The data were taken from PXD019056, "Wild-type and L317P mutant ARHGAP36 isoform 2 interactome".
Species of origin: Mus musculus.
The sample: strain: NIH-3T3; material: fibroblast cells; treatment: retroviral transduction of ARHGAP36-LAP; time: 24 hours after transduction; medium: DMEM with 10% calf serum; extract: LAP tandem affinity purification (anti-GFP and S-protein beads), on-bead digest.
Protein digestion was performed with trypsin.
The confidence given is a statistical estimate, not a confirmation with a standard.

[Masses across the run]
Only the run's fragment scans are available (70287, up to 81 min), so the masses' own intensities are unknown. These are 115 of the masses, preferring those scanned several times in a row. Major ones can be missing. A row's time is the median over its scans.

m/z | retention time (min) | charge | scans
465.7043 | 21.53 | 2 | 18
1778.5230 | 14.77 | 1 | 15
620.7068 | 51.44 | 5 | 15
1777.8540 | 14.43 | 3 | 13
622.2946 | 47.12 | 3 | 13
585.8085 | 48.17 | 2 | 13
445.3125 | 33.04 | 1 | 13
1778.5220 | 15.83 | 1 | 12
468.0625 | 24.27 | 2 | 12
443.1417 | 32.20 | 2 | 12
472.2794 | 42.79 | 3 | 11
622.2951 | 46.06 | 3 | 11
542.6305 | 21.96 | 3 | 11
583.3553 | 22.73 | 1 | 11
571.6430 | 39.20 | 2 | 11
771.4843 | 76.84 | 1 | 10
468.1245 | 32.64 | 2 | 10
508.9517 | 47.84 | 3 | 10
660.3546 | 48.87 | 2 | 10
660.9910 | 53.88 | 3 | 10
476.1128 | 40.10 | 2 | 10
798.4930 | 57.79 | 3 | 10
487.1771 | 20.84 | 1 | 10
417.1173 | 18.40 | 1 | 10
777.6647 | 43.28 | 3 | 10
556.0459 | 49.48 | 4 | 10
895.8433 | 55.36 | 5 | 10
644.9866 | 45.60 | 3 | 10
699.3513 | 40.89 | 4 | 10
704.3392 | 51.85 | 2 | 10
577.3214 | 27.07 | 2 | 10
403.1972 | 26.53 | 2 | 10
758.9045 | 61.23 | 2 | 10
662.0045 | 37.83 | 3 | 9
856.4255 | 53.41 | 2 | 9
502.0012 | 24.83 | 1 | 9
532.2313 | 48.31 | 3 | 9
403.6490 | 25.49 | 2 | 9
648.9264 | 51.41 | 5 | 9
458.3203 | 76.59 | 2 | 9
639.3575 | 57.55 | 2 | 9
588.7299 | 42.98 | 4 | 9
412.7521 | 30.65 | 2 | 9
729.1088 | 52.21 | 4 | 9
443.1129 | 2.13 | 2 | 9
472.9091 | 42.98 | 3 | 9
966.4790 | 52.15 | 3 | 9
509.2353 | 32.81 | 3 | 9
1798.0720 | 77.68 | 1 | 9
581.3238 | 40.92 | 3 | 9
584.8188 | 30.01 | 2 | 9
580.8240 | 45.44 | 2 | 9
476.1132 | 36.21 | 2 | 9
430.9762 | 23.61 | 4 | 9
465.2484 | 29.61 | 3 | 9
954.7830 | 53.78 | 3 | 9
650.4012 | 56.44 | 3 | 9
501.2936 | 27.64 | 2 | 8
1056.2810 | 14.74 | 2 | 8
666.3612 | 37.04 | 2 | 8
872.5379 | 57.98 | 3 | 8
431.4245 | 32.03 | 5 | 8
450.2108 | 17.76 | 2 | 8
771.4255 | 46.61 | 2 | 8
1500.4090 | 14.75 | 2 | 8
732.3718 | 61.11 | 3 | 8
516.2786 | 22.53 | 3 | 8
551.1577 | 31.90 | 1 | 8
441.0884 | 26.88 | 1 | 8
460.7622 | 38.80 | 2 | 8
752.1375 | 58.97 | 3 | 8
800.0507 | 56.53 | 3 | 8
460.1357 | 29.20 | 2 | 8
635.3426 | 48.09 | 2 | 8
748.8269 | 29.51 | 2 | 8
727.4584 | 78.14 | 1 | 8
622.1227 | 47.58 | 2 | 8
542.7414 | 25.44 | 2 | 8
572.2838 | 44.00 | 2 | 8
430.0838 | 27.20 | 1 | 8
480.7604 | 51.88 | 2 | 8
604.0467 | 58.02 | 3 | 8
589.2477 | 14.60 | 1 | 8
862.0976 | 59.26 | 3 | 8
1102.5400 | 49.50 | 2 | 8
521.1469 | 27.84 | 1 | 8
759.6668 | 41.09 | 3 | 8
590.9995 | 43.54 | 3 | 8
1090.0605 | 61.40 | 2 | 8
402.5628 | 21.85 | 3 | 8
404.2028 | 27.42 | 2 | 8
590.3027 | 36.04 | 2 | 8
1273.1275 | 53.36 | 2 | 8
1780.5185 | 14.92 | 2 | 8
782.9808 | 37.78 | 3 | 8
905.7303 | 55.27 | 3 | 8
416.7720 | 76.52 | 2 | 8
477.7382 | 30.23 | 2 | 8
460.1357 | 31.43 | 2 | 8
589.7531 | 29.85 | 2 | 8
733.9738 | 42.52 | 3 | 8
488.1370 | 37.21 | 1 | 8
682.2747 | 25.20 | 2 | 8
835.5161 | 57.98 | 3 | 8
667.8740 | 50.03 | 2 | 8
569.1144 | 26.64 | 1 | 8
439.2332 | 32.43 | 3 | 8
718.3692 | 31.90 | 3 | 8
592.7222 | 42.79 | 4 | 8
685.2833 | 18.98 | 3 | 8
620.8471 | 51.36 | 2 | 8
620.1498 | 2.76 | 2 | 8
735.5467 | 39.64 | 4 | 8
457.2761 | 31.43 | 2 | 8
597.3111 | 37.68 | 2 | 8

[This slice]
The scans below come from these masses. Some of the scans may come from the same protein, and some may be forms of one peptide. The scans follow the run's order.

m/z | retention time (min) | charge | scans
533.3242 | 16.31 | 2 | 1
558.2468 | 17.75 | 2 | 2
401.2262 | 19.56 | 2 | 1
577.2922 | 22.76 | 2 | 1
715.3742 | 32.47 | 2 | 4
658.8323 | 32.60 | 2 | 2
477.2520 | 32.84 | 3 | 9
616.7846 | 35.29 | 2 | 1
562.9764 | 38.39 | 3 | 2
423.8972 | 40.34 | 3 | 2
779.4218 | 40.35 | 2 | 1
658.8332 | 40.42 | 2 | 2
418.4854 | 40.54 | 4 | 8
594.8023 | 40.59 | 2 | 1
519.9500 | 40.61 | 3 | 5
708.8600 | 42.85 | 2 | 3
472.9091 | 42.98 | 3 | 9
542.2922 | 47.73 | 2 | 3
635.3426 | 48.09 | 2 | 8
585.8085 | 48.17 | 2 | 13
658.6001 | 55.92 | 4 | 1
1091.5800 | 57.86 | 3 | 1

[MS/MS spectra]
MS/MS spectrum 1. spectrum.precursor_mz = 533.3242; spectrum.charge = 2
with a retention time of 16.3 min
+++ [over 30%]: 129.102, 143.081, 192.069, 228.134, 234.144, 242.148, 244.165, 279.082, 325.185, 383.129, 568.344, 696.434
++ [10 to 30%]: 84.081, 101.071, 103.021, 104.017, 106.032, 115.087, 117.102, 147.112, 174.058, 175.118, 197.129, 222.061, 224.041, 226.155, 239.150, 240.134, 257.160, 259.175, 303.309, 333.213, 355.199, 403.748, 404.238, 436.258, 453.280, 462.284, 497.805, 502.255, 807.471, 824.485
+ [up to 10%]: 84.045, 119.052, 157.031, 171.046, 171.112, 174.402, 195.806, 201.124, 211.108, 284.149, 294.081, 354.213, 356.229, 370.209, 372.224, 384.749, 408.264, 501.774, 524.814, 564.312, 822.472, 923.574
Interpreted peaks:
147.112 → y1 +K
244.165 → y2 +P
372.224 → y3 +Q
568.344 → y5 +PV
696.434 → y6 +K
824.485 → y7 +Q
923.574 → y8 +V
462.284 → y8++
497.805 → y9++ +A
143.081 → b2 +AA
242.148 → b3 +V
370.209 → b4 +Q
822.472 → b8
129.102 → y1-H2O
226.155 → y2-H2O
354.213 → y3-H2O
355.199 → y3-NH3
453.280 → y4-H2O
807.471 → y7-NH3
404.238 → y7-NH3++
115.087 → a2
524.814 → p-NH3++
325.185 → int(PVQ)
356.229 → int(VQK)
84.045 → immonium Q-NH3
84.081 → immonium K-NH3
101.071 → immonium Q
Candidate: AAVQKPVQPK (0.99)

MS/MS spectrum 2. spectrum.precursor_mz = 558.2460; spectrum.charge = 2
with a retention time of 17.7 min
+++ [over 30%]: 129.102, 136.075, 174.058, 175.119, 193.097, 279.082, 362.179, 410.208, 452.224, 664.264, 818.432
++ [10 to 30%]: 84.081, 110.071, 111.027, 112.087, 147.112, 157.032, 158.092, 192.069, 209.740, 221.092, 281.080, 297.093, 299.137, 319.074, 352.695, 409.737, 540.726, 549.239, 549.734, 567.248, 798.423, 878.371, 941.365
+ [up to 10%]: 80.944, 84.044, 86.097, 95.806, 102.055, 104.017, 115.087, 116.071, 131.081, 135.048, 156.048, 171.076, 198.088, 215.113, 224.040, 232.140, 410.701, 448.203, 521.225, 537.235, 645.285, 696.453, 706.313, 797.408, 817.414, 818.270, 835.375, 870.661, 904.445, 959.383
Interpreted peaks:
175.119 → y1 +R
232.140 → y2 +G
452.224 → y4 +GY
567.248 → y5 +D
362.179 → y6++ +R
448.203 → y8++ +GD
221.092 → b2 +GY
549.239 → b5 +GDR
664.264 → b6 +D
941.365 → b9 +GYG
158.092 → y1-NH3
215.113 → y2-NH3
878.371 → y8-NH3
521.225 → y9-NH3++
193.097 → a2
549.734 → p-NH3++
112.087 → immonium R-NH3
136.075 → immonium Y
Candidate: GYGDRDGYGR (0.99)

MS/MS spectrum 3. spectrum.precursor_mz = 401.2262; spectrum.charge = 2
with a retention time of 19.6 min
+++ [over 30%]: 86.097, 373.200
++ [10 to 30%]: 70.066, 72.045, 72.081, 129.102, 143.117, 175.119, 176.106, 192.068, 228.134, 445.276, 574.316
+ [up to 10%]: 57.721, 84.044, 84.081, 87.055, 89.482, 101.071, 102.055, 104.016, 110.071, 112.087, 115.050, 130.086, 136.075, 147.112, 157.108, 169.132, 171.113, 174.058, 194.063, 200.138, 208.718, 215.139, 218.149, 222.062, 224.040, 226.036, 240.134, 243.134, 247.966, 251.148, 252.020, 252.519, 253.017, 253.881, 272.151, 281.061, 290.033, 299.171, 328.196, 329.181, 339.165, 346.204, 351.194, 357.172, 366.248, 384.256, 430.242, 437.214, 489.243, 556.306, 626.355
Interpreted peaks:
147.112 → y1 +K
218.149 → y2 +A
346.204 → y3 +Q
445.276 → y4 +V
574.316 → y5 +E
115.050 → b2 +GG
228.134 → b3 +L
357.172 → b4 +E
129.102 → y1-H2O
130.086 → y1-NH3
328.196 → y3-H2O
329.181 → y3-NH3
556.306 → y5-H2O
339.165 → b4-H2O
87.055 → a2
200.138 → a3
143.117 → int(GL-CO)
171.113 → int(GL)
215.139 → int(LE-CO)
243.134 → int(LE)
299.171 → int(VQA)
72.081 → immonium V
84.044 → immonium E-H2O
84.081 → immonium K-NH3
86.097 → immonium L/I
101.071 → immonium Q
102.055 → immonium E
Candidate: GGLEVQAK (0.99)

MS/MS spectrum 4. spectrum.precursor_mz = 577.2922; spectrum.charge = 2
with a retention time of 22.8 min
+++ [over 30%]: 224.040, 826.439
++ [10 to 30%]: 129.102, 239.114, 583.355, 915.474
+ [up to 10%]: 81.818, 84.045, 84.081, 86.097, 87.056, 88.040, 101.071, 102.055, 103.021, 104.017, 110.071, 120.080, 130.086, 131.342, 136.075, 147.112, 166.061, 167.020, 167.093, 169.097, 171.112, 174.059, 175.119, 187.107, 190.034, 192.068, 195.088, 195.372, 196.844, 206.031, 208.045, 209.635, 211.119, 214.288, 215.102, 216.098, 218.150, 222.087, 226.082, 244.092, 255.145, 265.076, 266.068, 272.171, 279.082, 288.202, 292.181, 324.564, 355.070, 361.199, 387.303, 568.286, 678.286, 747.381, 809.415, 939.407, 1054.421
Interpreted peaks:
175.119 → y1 +R
288.202 → y2 +L
747.381 → y7
915.474 → y9 +PA
239.114 → b2 +TH
211.119 → a2
568.286 → p-H2O++
86.097 → immonium L/I
110.071 → immonium H
Candidate: THPAPSMGSLR (0.90)

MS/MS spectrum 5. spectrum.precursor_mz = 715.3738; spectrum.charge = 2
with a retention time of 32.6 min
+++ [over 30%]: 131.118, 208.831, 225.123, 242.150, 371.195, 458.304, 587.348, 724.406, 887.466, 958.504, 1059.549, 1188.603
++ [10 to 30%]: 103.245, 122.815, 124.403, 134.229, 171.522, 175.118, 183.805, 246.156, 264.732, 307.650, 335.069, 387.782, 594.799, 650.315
Interpreted peaks:
175.118 → y1 +R
246.156 → y2 +A
458.304 → y4 +LV
587.348 → y5 +E
724.406 → y6 +H
887.466 → y7 +Y
958.504 → y8 +A
1059.549 → y9 +T
1188.603 → y10 +E
594.799 → y10++
242.150 → b2 +LQ
371.195 → b3 +E
650.315 → y11-NH3++
225.123 → b2-NH3
Candidate: LQETAYHELVAR (0.99)

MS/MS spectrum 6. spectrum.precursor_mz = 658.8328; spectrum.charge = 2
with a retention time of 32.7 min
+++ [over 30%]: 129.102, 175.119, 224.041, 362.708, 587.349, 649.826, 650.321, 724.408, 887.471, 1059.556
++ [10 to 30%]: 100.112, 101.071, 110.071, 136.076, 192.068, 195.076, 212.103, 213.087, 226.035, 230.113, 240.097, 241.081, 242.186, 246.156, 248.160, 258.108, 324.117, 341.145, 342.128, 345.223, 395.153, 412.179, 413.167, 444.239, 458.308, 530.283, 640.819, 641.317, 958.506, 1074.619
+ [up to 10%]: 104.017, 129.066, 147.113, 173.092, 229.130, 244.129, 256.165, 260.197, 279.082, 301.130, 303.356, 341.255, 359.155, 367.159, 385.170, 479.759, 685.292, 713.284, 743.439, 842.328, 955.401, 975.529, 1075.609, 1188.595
Against scan 5, this peptide measures about 113.08 Da lighter. The peaks in common include that scan's y2, y4, y5, y6, y7, y8, y9 and y10. Moved by the same mass: scan 5's b3 to 258.108 (b2 here).
Interpreted peaks:
175.119 → y1 +R
246.156 → y2 +A
345.223 → y3 +V
458.308 → y4 +L
587.349 → y5 +E
724.408 → y6 +H
362.708 → y6++
887.471 → y7 +Y
444.239 → y7++
958.506 → y8 +A
479.759 → y8++
1059.556 → y9 +T
530.283 → y9++
1188.595 → y10 +E
258.108 → b2 +QE
359.155 → b3 +T
229.130 → y2-NH3
240.097 → b2-H2O
241.081 → b2-NH3
341.145 → b3-H2O
342.128 → b3-NH3
412.179 → b4-H2O
413.167 → b4-NH3
713.284 → b6-NH3
842.328 → b7-NH3
101.071 → a1
230.113 → a2
649.826 → p-H2O++
650.321 → p-NH3++
173.092 → int(TA)
301.130 → int(YH)
110.071 → immonium H
136.076 → immonium Y
Candidate: QETAYHELVAR (0.99)

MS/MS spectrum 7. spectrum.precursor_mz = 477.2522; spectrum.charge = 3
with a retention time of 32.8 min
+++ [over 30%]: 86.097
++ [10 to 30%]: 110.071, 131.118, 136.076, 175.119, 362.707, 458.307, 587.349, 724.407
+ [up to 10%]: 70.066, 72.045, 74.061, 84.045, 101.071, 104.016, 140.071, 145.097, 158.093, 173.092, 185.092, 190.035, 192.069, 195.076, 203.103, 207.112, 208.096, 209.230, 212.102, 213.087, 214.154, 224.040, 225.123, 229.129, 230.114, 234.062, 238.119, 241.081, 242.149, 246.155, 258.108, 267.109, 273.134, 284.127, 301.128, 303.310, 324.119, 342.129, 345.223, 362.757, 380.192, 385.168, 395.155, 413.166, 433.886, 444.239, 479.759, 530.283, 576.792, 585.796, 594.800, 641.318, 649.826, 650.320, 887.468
Same neutral mass as scan 5, in a different charge state and at about the same time. Shared peaks include that scan's b2, y1, y2, y4, y5, y6, y7 and y10++.
Interpreted peaks:
175.119 → y1 +R
246.155 → y2 +A
345.223 → y3 +V
458.307 → y4 +L
587.349 → y5 +E
724.407 → y6 +H
362.707 → y6++
887.468 → y7 +Y
444.239 → y7++
479.759 → y8++ +A
530.283 → y9++ +T
594.800 → y10++ +E
242.149 → b2 +LQ
158.093 → y1-NH3
229.129 → y2-NH3
585.796 → y10-H2O++
649.826 → y11-H2O++
650.320 → y11-NH3++
225.123 → b2-NH3
214.154 → a2
145.097 → int(TA-CO)
173.092 → int(TA)
230.114 → int(QE-CO)
258.108 → int(QE)
267.109 → int(HE)
273.134 → int(YH-CO)
301.128 → int(YH)
380.192 → int(HEL)
74.061 → immonium T
84.045 → immonium E-H2O
86.097 → immonium L/I
101.071 → immonium Q
110.071 → immonium H
136.076 → immonium Y
Candidate: LQETAYHELVAR (0.99)

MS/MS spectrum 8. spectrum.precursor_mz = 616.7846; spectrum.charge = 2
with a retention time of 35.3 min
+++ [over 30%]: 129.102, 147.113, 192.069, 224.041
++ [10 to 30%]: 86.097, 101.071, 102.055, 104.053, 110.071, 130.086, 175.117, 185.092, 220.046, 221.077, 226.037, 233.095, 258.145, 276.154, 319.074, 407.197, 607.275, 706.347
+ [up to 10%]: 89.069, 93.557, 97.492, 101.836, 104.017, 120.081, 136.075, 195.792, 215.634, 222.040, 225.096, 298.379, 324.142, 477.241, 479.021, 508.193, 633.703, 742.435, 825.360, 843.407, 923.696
Interpreted peaks: none
Candidate: no peptide assigned

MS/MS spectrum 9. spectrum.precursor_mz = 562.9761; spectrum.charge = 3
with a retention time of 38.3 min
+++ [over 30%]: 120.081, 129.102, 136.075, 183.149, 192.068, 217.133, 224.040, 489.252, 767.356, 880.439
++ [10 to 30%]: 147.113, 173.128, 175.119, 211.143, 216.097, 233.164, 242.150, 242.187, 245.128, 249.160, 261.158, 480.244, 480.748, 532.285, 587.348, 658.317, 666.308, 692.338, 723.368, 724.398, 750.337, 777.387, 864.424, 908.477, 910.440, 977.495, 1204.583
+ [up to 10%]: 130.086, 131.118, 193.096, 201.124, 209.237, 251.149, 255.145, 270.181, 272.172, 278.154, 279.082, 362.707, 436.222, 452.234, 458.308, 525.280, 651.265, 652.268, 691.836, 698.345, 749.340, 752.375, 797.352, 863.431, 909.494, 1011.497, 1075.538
Interpreted peaks: none
Candidate: unidentified

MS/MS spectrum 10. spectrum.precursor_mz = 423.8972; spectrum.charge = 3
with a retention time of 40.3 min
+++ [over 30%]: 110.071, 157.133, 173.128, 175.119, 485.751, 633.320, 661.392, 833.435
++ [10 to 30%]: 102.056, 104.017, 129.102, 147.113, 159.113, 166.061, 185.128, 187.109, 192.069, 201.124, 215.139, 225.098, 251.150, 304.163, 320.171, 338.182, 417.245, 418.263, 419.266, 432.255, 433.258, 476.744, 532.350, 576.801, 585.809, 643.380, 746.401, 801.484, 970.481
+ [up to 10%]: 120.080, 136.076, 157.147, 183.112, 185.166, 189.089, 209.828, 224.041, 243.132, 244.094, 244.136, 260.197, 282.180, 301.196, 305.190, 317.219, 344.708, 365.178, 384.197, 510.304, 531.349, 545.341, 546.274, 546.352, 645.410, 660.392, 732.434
Interpreted peaks:
175.119 → y1 +R
304.163 → y2 +E
417.245 → y3 +L
633.320 → y5 +SE
746.401 → y6 +L
833.435 → y7 +S
485.751 → y8++ +H
585.809 → y10++ +SI
187.109 → b2 +VS
476.744 → y8-H2O++
576.801 → y10-H2O++
282.180 → b3-H2O
159.113 → a2
320.171 → int(SIH-H2O)
338.182 → int(SIH)
102.056 → immonium E
110.071 → immonium H
Candidate: VSIHSLSELER (0.99)

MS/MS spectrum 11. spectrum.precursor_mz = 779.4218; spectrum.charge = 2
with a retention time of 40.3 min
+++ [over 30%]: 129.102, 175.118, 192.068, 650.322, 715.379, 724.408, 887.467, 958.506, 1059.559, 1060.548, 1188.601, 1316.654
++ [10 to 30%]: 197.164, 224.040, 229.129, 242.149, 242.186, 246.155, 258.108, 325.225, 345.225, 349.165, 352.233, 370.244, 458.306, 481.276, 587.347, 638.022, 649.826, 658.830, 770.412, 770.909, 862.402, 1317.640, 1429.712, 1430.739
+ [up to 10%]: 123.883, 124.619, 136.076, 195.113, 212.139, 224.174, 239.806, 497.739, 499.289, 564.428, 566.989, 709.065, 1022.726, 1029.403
Compared with scan 7, the neutral mass is about 128.09 Da heavier. Recurring here: that scan's y1, y2, y3, y4, y5, y6 and y7. Moved by the same mass: that scan's b2 to 370.244 (b3 here).
Interpreted peaks:
175.118 → y1 +R
246.155 → y2 +A
345.225 → y3 +V
458.306 → y4 +L
587.347 → y5 +E
724.408 → y6 +H
887.467 → y7 +Y
958.506 → y8 +A
1059.559 → y9 +T
1188.601 → y10 +E
1316.654 → y11 +Q
658.830 → y11++
715.379 → y12++ +L
242.186 → b2 +KL
370.244 → b3 +Q
499.289 → b4 +E
229.129 → y2-NH3
649.826 → y11-H2O++
650.322 → y11-NH3++
224.174 → b2-H2O
352.233 → b3-H2O
481.276 → b4-H2O
770.412 → p-H2O++
770.909 → p-NH3++
242.149 → int(LQ)
258.108 → int(QE)
136.076 → immonium Y
Candidate: KLQETAYHELVAR (0.99)

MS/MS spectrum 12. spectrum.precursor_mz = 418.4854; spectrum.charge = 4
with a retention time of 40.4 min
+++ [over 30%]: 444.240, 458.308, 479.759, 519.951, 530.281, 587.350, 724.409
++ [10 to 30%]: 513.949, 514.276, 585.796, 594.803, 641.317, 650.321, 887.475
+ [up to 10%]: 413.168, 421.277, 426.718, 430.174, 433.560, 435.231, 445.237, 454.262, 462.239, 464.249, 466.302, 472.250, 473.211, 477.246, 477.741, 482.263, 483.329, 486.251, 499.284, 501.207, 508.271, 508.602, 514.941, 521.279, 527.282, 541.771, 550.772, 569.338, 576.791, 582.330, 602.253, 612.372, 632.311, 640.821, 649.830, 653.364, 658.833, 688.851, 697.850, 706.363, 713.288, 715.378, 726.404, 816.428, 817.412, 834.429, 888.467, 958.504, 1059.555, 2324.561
Against scan 11, the neutral mass is about 113.08 Da heavier. Recurring here: that scan's y4, y5, y6, y7, y8, y9, y11++ and y12++. Moved by the same mass: that scan's b3 to 483.329 (b4 here), b4 to 612.372 (b5 here).
Interpreted peaks:
458.308 → y4
587.350 → y5 +E
724.409 → y6 +H
887.475 → y7 +Y
444.240 → y7++
958.504 → y8 +A
479.759 → y8++
1059.555 → y9 +T
530.281 → y9++
594.803 → y10++ +E
658.833 → y11++ +Q
715.378 → y12++ +L
519.951 → y13+++ +K
483.329 → b4
612.372 → b5 +E
569.338 → y5-H2O
435.231 → y7-H2O++
521.279 → y9-H2O++
585.796 → y10-H2O++
649.830 → y11-H2O++
650.321 → y11-NH3++
706.363 → y12-H2O++
466.302 → b4-NH3
430.174 → int(YHE)
473.211 → int(TAYH)
499.284 → int(KLQE)
501.207 → int(AYHE)
Candidate: LKLQETAYHELVAR (0.99)

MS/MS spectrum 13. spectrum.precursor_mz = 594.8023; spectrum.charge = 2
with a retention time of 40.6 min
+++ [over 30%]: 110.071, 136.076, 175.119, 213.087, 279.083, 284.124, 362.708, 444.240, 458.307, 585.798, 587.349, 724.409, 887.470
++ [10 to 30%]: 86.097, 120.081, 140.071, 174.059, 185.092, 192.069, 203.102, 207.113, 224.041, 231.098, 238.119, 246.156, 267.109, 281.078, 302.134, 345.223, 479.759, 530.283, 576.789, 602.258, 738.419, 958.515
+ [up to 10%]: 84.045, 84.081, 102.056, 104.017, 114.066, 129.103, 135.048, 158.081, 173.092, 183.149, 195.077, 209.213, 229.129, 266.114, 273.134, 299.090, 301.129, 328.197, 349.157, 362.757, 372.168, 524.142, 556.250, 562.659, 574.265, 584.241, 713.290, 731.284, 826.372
Compared with scan 6, the neutral mass is about 128.06 Da lighter. The peaks in common include scan 6's y5, y6, y6++, y7, y7++, y8, y8++ and y9++. Shifted by that mass: scan 6's b3 to 231.098 (b2 here).
Interpreted peaks:
175.119 → y1 +R
246.156 → y2 +A
345.223 → y3 +V
458.307 → y4 +L
587.349 → y5 +E
724.409 → y6 +H
362.708 → y6++
887.470 → y7 +Y
444.240 → y7++
958.515 → y8 +A
479.759 → y8++
530.283 → y9++ +T
231.098 → b2 +ET
302.134 → b3 +A
602.258 → b5 +YH
229.129 → y2-NH3
328.197 → y3-NH3
213.087 → b2-H2O
284.124 → b3-H2O
584.241 → b5-H2O
713.290 → b6-H2O
826.372 → b7-H2O
102.056 → a1
203.102 → a2
574.265 → a5
585.798 → p-H2O++
173.092 → int(TA)
267.109 → int(HE)
273.134 → int(YH-CO)
301.129 → int(YH)
372.168 → int(AYH)
84.045 → immonium E-H2O
86.097 → immonium L/I
110.071 → immonium H
136.076 → immonium Y
Candidate: ETAYHELVAR (0.99)

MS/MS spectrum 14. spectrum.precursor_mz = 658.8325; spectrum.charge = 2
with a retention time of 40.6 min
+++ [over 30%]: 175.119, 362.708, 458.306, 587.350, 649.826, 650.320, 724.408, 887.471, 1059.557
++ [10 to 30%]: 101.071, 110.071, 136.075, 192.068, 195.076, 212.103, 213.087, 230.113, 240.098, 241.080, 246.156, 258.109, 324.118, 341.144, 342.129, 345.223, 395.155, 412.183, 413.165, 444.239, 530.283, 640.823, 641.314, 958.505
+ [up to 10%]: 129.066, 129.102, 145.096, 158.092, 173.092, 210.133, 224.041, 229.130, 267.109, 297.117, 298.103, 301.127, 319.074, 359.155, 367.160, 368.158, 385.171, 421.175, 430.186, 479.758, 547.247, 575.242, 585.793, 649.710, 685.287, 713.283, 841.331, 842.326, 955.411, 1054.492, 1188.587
The same precursor as scan 6, but 8 min later. Shared peaks include scan 6's y6++, y7, y7++, y8, y8++, y9, y9++ and y10.
Interpreted peaks:
175.119 → y1 +R
246.156 → y2 +A
345.223 → y3 +V
458.306 → y4 +L
587.350 → y5 +E
724.408 → y6 +H
362.708 → y6++
887.471 → y7 +Y
444.239 → y7++
958.505 → y8 +A
479.758 → y8++
1059.557 → y9 +T
530.283 → y9++
1188.587 → y10 +E
258.109 → b2 +QE
359.155 → b3 +T
158.092 → y1-NH3
229.130 → y2-NH3
585.793 → y10-H2O++
240.098 → b2-H2O
241.080 → b2-NH3
341.144 → b3-H2O
342.129 → b3-NH3
412.183 → b4-H2O
413.165 → b4-NH3
575.242 → b5-H2O
713.283 → b6-NH3
842.326 → b7-NH3
421.175 → b7-H2O++
955.411 → b8-NH3
101.071 → a1
230.113 → a2
649.826 → p-H2O++
650.320 → p-NH3++
145.096 → int(TA-CO)
173.092 → int(TA)
267.109 → int(HE)
301.127 → int(YH)
110.071 → immonium H
136.075 → immonium Y
Candidate: QETAYHELVAR (0.99)

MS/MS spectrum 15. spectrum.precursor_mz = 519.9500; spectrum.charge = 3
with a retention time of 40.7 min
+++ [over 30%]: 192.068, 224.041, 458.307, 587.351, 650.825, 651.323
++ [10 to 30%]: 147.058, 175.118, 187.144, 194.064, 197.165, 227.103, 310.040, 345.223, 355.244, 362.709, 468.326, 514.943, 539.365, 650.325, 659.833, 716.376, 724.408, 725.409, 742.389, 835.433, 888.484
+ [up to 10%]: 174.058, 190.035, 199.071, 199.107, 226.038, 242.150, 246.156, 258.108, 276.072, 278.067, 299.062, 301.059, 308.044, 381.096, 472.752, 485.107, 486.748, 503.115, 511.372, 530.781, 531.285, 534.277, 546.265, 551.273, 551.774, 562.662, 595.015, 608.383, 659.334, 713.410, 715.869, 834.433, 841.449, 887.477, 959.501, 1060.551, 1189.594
Same neutral mass as scan 11, in a different charge state and at about the same time. Shared peaks include that scan's y1, y2, y3, y4, y5, y6 and y7.
Interpreted peaks:
175.118 → y1 +R
246.156 → y2 +A
345.223 → y3 +V
458.307 → y4 +L
587.351 → y5 +E
724.408 → y6 +H
362.709 → y6++
887.477 → y7 +Y
834.433 → b7
650.325 → y11-NH3++
Candidate: KLQETAYHELVAR (0.99)

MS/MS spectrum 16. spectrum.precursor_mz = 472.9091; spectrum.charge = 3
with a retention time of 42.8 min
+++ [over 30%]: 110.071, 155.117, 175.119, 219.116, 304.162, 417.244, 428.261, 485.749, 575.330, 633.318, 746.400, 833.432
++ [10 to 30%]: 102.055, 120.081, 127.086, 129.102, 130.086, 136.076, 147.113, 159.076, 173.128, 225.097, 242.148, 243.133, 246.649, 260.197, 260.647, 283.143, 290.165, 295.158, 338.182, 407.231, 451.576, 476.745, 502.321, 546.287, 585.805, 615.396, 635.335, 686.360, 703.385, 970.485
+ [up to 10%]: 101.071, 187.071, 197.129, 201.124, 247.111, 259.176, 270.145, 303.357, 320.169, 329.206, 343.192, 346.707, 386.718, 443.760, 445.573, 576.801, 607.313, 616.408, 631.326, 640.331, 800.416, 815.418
Against scan 10, this peptide measures about 147.04 Da heavier. Shared peaks include that scan's y1, y2, y3, y5, y6, y7, y8++ and y10++.
Interpreted peaks:
175.119 → y1 +R
304.162 → y2 +E
417.244 → y3 +L
546.287 → y4 +E
633.318 → y5 +S
746.400 → y6 +L
833.432 → y7 +S
970.485 → y8 +H
485.749 → y8++
585.805 → y10++ +SI
635.335 → y11++ +V
247.111 → b2 +M(+15.99)V
815.418 → y7-H2O
476.745 → y8-H2O++
576.801 → y10-H2O++
270.145 → b3-CH4SO
219.116 → a2
451.576 → p-CH4SO+++
173.128 → int(SI-CO)
201.124 → int(SI)
225.097 → int(HS)
243.133 → int(EL)
320.169 → int(SIH-H2O)
338.182 → int(SIH)
102.055 → immonium E
110.071 → immonium H
Candidate: M(+15.99)VSIHSLSELER (0.99)

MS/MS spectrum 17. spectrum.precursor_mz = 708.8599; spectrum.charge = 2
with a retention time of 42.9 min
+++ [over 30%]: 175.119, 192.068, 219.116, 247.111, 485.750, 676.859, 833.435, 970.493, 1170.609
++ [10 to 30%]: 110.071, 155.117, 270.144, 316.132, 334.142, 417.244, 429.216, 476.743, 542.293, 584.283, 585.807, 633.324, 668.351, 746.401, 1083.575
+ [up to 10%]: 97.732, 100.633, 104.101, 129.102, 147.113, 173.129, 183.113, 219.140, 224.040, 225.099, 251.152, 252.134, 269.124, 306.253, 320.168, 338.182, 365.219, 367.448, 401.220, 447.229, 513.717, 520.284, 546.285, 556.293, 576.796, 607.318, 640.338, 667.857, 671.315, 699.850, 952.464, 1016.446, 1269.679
Same neutral mass as scan 16, in a different charge state and at about the same time. Shared peaks include that scan's y3, y4, y5, y6, y7, y8, y8++ and y10++.
Interpreted peaks:
175.119 → y1 +R
417.244 → y3 +LE
546.285 → y4 +E
633.324 → y5 +S
746.401 → y6 +L
833.435 → y7 +S
970.493 → y8 +H
485.750 → y8++
1083.575 → y9 +I
542.293 → y9++
1170.609 → y10 +S
585.807 → y10++
1269.679 → y11 +V
247.111 → b2 +M(+15.99)V
334.142 → b3 +S
447.229 → b4 +I
584.283 → b5 +H
671.315 → b6 +S
476.743 → y8-H2O++
576.796 → y10-H2O++
183.113 → b2-CH4SO
270.144 → b3-CH4SO
316.132 → b3-H2O
429.216 → b4-H2O
520.284 → b5-CH4SO
607.318 → b6-CH4SO
219.116 → a2
556.293 → a5
676.859 → p-CH4SO++
699.850 → p-H2O++
225.099 → int(HS)
320.168 → int(SIH-H2O)
338.182 → int(SIH)
110.071 → immonium H
Candidate: M(+15.99)VSIHSLSELER (0.99)

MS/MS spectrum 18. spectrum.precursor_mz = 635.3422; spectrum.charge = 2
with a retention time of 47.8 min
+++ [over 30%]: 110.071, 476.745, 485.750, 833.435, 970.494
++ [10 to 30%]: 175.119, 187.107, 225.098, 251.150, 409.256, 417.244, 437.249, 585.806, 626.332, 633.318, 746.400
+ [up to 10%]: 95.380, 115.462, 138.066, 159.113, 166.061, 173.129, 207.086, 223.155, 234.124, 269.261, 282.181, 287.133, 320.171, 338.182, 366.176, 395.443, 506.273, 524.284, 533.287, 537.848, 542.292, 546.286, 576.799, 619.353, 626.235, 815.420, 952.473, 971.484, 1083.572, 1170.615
The same neutral mass as scan 10, at another charge, but 7 min later. Shared peaks include scan 10's b2, y1, y3, y5, y6, y7, y8++ and y10++.
Interpreted peaks:
175.119 → y1 +R
417.244 → y3 +LE
546.286 → y4 +E
633.318 → y5 +S
746.400 → y6 +L
833.435 → y7 +S
970.494 → y8 +H
485.750 → y8++
1083.572 → y9 +I
542.292 → y9++
1170.615 → y10 +S
585.806 → y10++
187.107 → b2 +VS
437.249 → b4 +IH
524.284 → b5 +S
287.133 → y2-NH3
815.420 → y7-H2O
952.473 → y8-H2O
476.745 → y8-H2O++
533.287 → y9-H2O++
576.799 → y10-H2O++
282.181 → b3-H2O
506.273 → b5-H2O
619.353 → b6-H2O
159.113 → a2
409.256 → a4
626.332 → p-H2O++
207.086 → int(HS-H2O)
223.155 → int(IH-CO)
225.098 → int(HS)
251.150 → int(IH)
320.171 → int(SIH-H2O)
338.182 → int(SIH)
110.071 → immonium H
Candidate: VSIHSLSELER (0.99)

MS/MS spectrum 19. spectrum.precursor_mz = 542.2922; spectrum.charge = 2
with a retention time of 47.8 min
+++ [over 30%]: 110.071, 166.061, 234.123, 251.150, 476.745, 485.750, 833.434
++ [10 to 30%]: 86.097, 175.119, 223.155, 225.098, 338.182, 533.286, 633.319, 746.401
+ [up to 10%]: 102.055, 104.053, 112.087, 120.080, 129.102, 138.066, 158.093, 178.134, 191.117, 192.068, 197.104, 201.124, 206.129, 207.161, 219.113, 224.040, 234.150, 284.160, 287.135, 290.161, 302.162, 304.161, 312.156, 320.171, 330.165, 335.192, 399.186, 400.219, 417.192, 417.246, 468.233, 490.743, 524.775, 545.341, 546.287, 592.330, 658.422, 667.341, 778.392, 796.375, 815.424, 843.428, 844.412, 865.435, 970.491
Relative to scan 10, this peptide measures about 186.10 Da lighter. Recurring here: that scan's y1, y2, y3, y5, y6, y7 and y8++.
Interpreted peaks:
175.119 → y1 +R
304.161 → y2 +E
417.246 → y3 +L
546.287 → y4 +E
633.319 → y5 +S
746.401 → y6 +L
833.434 → y7 +S
970.491 → y8 +H
485.750 → y8++
251.150 → b2 +IH
338.182 → b3 +S
667.341 → b6 +LSE
158.093 → y1-NH3
287.135 → y2-NH3
400.219 → y3-NH3
815.424 → y7-H2O
476.745 → y8-H2O++
320.171 → b3-H2O
223.155 → a2
533.286 → p-H2O++
197.104 → int(HS-CO)
201.124 → int(SL)
225.098 → int(HS)
312.156 → int(LSE-H2O)
330.165 → int(LSE)
86.097 → immonium L/I
102.055 → immonium E
110.071 → immonium H
112.087 → immonium R-NH3
Candidate: IHSLSELER (0.99)

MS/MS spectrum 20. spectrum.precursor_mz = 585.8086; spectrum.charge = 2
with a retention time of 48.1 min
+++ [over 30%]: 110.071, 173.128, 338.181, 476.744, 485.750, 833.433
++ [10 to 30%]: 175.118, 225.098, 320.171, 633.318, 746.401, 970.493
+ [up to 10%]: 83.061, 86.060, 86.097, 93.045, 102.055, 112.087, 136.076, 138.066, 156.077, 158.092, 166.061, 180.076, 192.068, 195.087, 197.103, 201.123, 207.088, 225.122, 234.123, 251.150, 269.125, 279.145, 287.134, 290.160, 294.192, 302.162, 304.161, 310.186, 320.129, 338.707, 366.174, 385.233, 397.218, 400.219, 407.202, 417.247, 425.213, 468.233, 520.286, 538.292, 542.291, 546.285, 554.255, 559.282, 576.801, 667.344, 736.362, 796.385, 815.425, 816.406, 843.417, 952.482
Relative to scan 19, this peptide measures about 87.03 Da heavier. The peaks in common include that scan's y2, y3, y4, y5, y6, y7, y8 and y8++. Moved by the same mass: scan 19's b2 to 338.181 (b3 here), b3 to 425.213 (b4 here).
Interpreted peaks:
175.118 → y1 +R
304.161 → y2 +E
417.247 → y3 +L
546.285 → y4 +E
633.318 → y5 +S
746.401 → y6 +L
833.433 → y7 +S
970.493 → y8 +H
485.750 → y8++
542.291 → y9++ +I
201.123 → b2 +SI
338.181 → b3 +H
425.213 → b4 +S
538.292 → b5 +L
158.092 → y1-NH3
287.134 → y2-NH3
400.219 → y3-NH3
815.425 → y7-H2O
816.406 → y7-NH3
952.482 → y8-H2O
476.744 → y8-H2O++
320.171 → b3-H2O
407.202 → b4-H2O
520.286 → b5-H2O
736.362 → b7-H2O
173.128 → a2
310.186 → a3
397.218 → a4
576.801 → p-H2O++
197.103 → int(HS-CO)
207.088 → int(HS-H2O)
225.098 → int(HS)
251.150 → int(IH)
86.097 → immonium L/I
102.055 → immonium E
110.071 → immonium H
112.087 → immonium R-NH3
Candidate: SIHSLSELER (0.99)

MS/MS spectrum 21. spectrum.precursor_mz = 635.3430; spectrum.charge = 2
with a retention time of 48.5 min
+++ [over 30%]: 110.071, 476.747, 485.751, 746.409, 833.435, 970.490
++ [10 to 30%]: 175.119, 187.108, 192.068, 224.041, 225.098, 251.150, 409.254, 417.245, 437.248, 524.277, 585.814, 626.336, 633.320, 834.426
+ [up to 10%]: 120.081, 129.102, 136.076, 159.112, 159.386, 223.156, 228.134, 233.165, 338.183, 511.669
The same precursor as scan 18. Shared peaks include that scan's y1, y3, y5, y6, y7, y8, y8++ and y10++.
Interpreted peaks:
175.119 → y1 +R
417.245 → y3 +LE
633.320 → y5 +SE
746.409 → y6 +L
833.435 → y7 +S
970.490 → y8 +H
485.751 → y8++
585.814 → y10++ +SI
187.108 → b2 +VS
437.248 → b4 +IH
524.277 → b5 +S
476.747 → y8-H2O++
159.112 → a2
409.254 → a4
626.336 → p-H2O++
223.156 → int(IH-CO)
225.098 → int(HS)
251.150 → int(IH)
338.183 → int(SIH)
110.071 → immonium H
Candidate: VSIHSLSELER (0.99)

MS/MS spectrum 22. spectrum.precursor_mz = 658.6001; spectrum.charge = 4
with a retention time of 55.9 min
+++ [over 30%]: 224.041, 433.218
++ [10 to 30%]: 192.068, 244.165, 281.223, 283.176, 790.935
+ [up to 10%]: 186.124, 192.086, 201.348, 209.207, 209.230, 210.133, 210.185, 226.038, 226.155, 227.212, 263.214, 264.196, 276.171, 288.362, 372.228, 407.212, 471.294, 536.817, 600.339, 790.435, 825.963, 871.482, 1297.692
Interpreted peaks:
244.165 → y2 +PK
372.228 → y4 +GA
471.294 → y5 +V
600.339 → y6 +E
871.482 → y9 +ASL
1297.692 → y13
790.435 → y16++ +PGK
825.963 → y17++ +A
276.171 → b2 +FK
407.212 → b3 +M
226.155 → y2-H2O
283.176 → int(PGK)
790.935 → y16++ isotope
Candidate: FKMPSFGVSAPGKPSLEASLEVGAPK (0.90)

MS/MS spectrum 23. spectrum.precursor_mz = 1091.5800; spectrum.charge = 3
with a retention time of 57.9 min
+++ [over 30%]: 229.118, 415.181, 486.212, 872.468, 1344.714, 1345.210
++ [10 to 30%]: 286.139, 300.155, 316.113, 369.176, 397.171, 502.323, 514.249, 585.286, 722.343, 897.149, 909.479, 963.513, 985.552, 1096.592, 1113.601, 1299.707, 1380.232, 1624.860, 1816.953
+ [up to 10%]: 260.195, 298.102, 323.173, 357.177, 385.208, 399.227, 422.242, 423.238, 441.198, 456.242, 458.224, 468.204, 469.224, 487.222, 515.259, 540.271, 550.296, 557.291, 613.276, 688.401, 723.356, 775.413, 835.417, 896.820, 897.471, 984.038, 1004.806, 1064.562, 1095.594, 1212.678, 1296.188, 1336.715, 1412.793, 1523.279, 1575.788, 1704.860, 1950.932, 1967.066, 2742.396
Interpreted peaks:
260.195 → y2 +LK
502.323 → y4 +LE
775.413 → y7 +SAD
872.468 → y8 +P
985.552 → y9 +L
1113.601 → y10 +Q
1212.678 → y11 +V
1299.707 → y12 +S
1412.793 → y13 +L
1624.860 → y15 +PD
984.038 → y18++ +LKT
1296.188 → y24++
1344.714 → y25++ +P
1380.232 → y26++ +A
229.118 → b2 +VE
300.155 → b3 +A
415.181 → b4 +D
514.249 → b5 +V
585.286 → b6 +A
1095.594 → y10-H2O
1096.592 → y10-NH3
397.171 → b4-H2O
557.291 → a6
286.139 → int(ADV)
298.102 → int(EAD-H2O)
316.113 → int(EAD)
357.177 → int(ADVA)
550.296 → int(PPQVQ)
613.276 → int(PSADLE)
1345.210 → y25++ isotope
Candidate: VEADVAPPQVQGDLKTPDLSVQLPSADLELK (0.99)

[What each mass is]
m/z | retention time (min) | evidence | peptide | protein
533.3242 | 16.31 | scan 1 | AAVQKPVQPK | Mrps15
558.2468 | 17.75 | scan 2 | GYGDRDGYGR | Rbmxl1
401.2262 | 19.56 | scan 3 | GGLEVQAK | Brix1
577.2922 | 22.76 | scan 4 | THPAPSMGSLR | Sipa1l2
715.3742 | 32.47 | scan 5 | LQETAYHELVAR | Arhgap36
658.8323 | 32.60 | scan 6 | QETAYHELVAR | Arhgap36
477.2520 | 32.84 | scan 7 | LQETAYHELVAR | Arhgap36
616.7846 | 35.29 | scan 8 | no label | -
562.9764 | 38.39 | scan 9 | no label | -
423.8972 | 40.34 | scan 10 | VSIHSLSELER | Arhgap36
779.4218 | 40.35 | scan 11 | KLQETAYHELVAR | Arhgap36
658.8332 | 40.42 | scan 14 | QETAYHELVAR | Arhgap36
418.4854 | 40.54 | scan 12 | LKLQETAYHELVAR | Arhgap36
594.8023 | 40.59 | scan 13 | ETAYHELVAR | Arhgap36
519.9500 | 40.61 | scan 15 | KLQETAYHELVAR | Arhgap36
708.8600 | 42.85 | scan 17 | M(+15.99)VSIHSLSELER | Arhgap36
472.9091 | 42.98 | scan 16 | M(+15.99)VSIHSLSELER | Arhgap36
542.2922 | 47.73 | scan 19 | IHSLSELER | Arhgap36
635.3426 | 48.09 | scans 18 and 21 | VSIHSLSELER | Arhgap36
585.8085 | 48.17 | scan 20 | SIHSLSELER | Arhgap36
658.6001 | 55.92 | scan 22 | FKMPSFGVSAPGKPSLEASLEVGAPK | Ahnak2
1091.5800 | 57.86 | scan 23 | VEADVAPPQVQGDLKTPDLSVQLPSADLELK | Ahnak2

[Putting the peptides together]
- Scans 5, 6, 7, 10, 11, 12, 13, 14, 15, 16, 17, 18, 19, 20 and 21: 9 peptides of Rho GTPase-activating protein 36 (Arhgap36, B1AUC7). These scans cover residues 37-62 of its 590 residues.
- Scans 22 and 23: 2 peptides of AHNAK nucleoprotein 2 (Ahnak2, A0A7N9VR94). These scans cover residues 499-555 of its 3501 residues.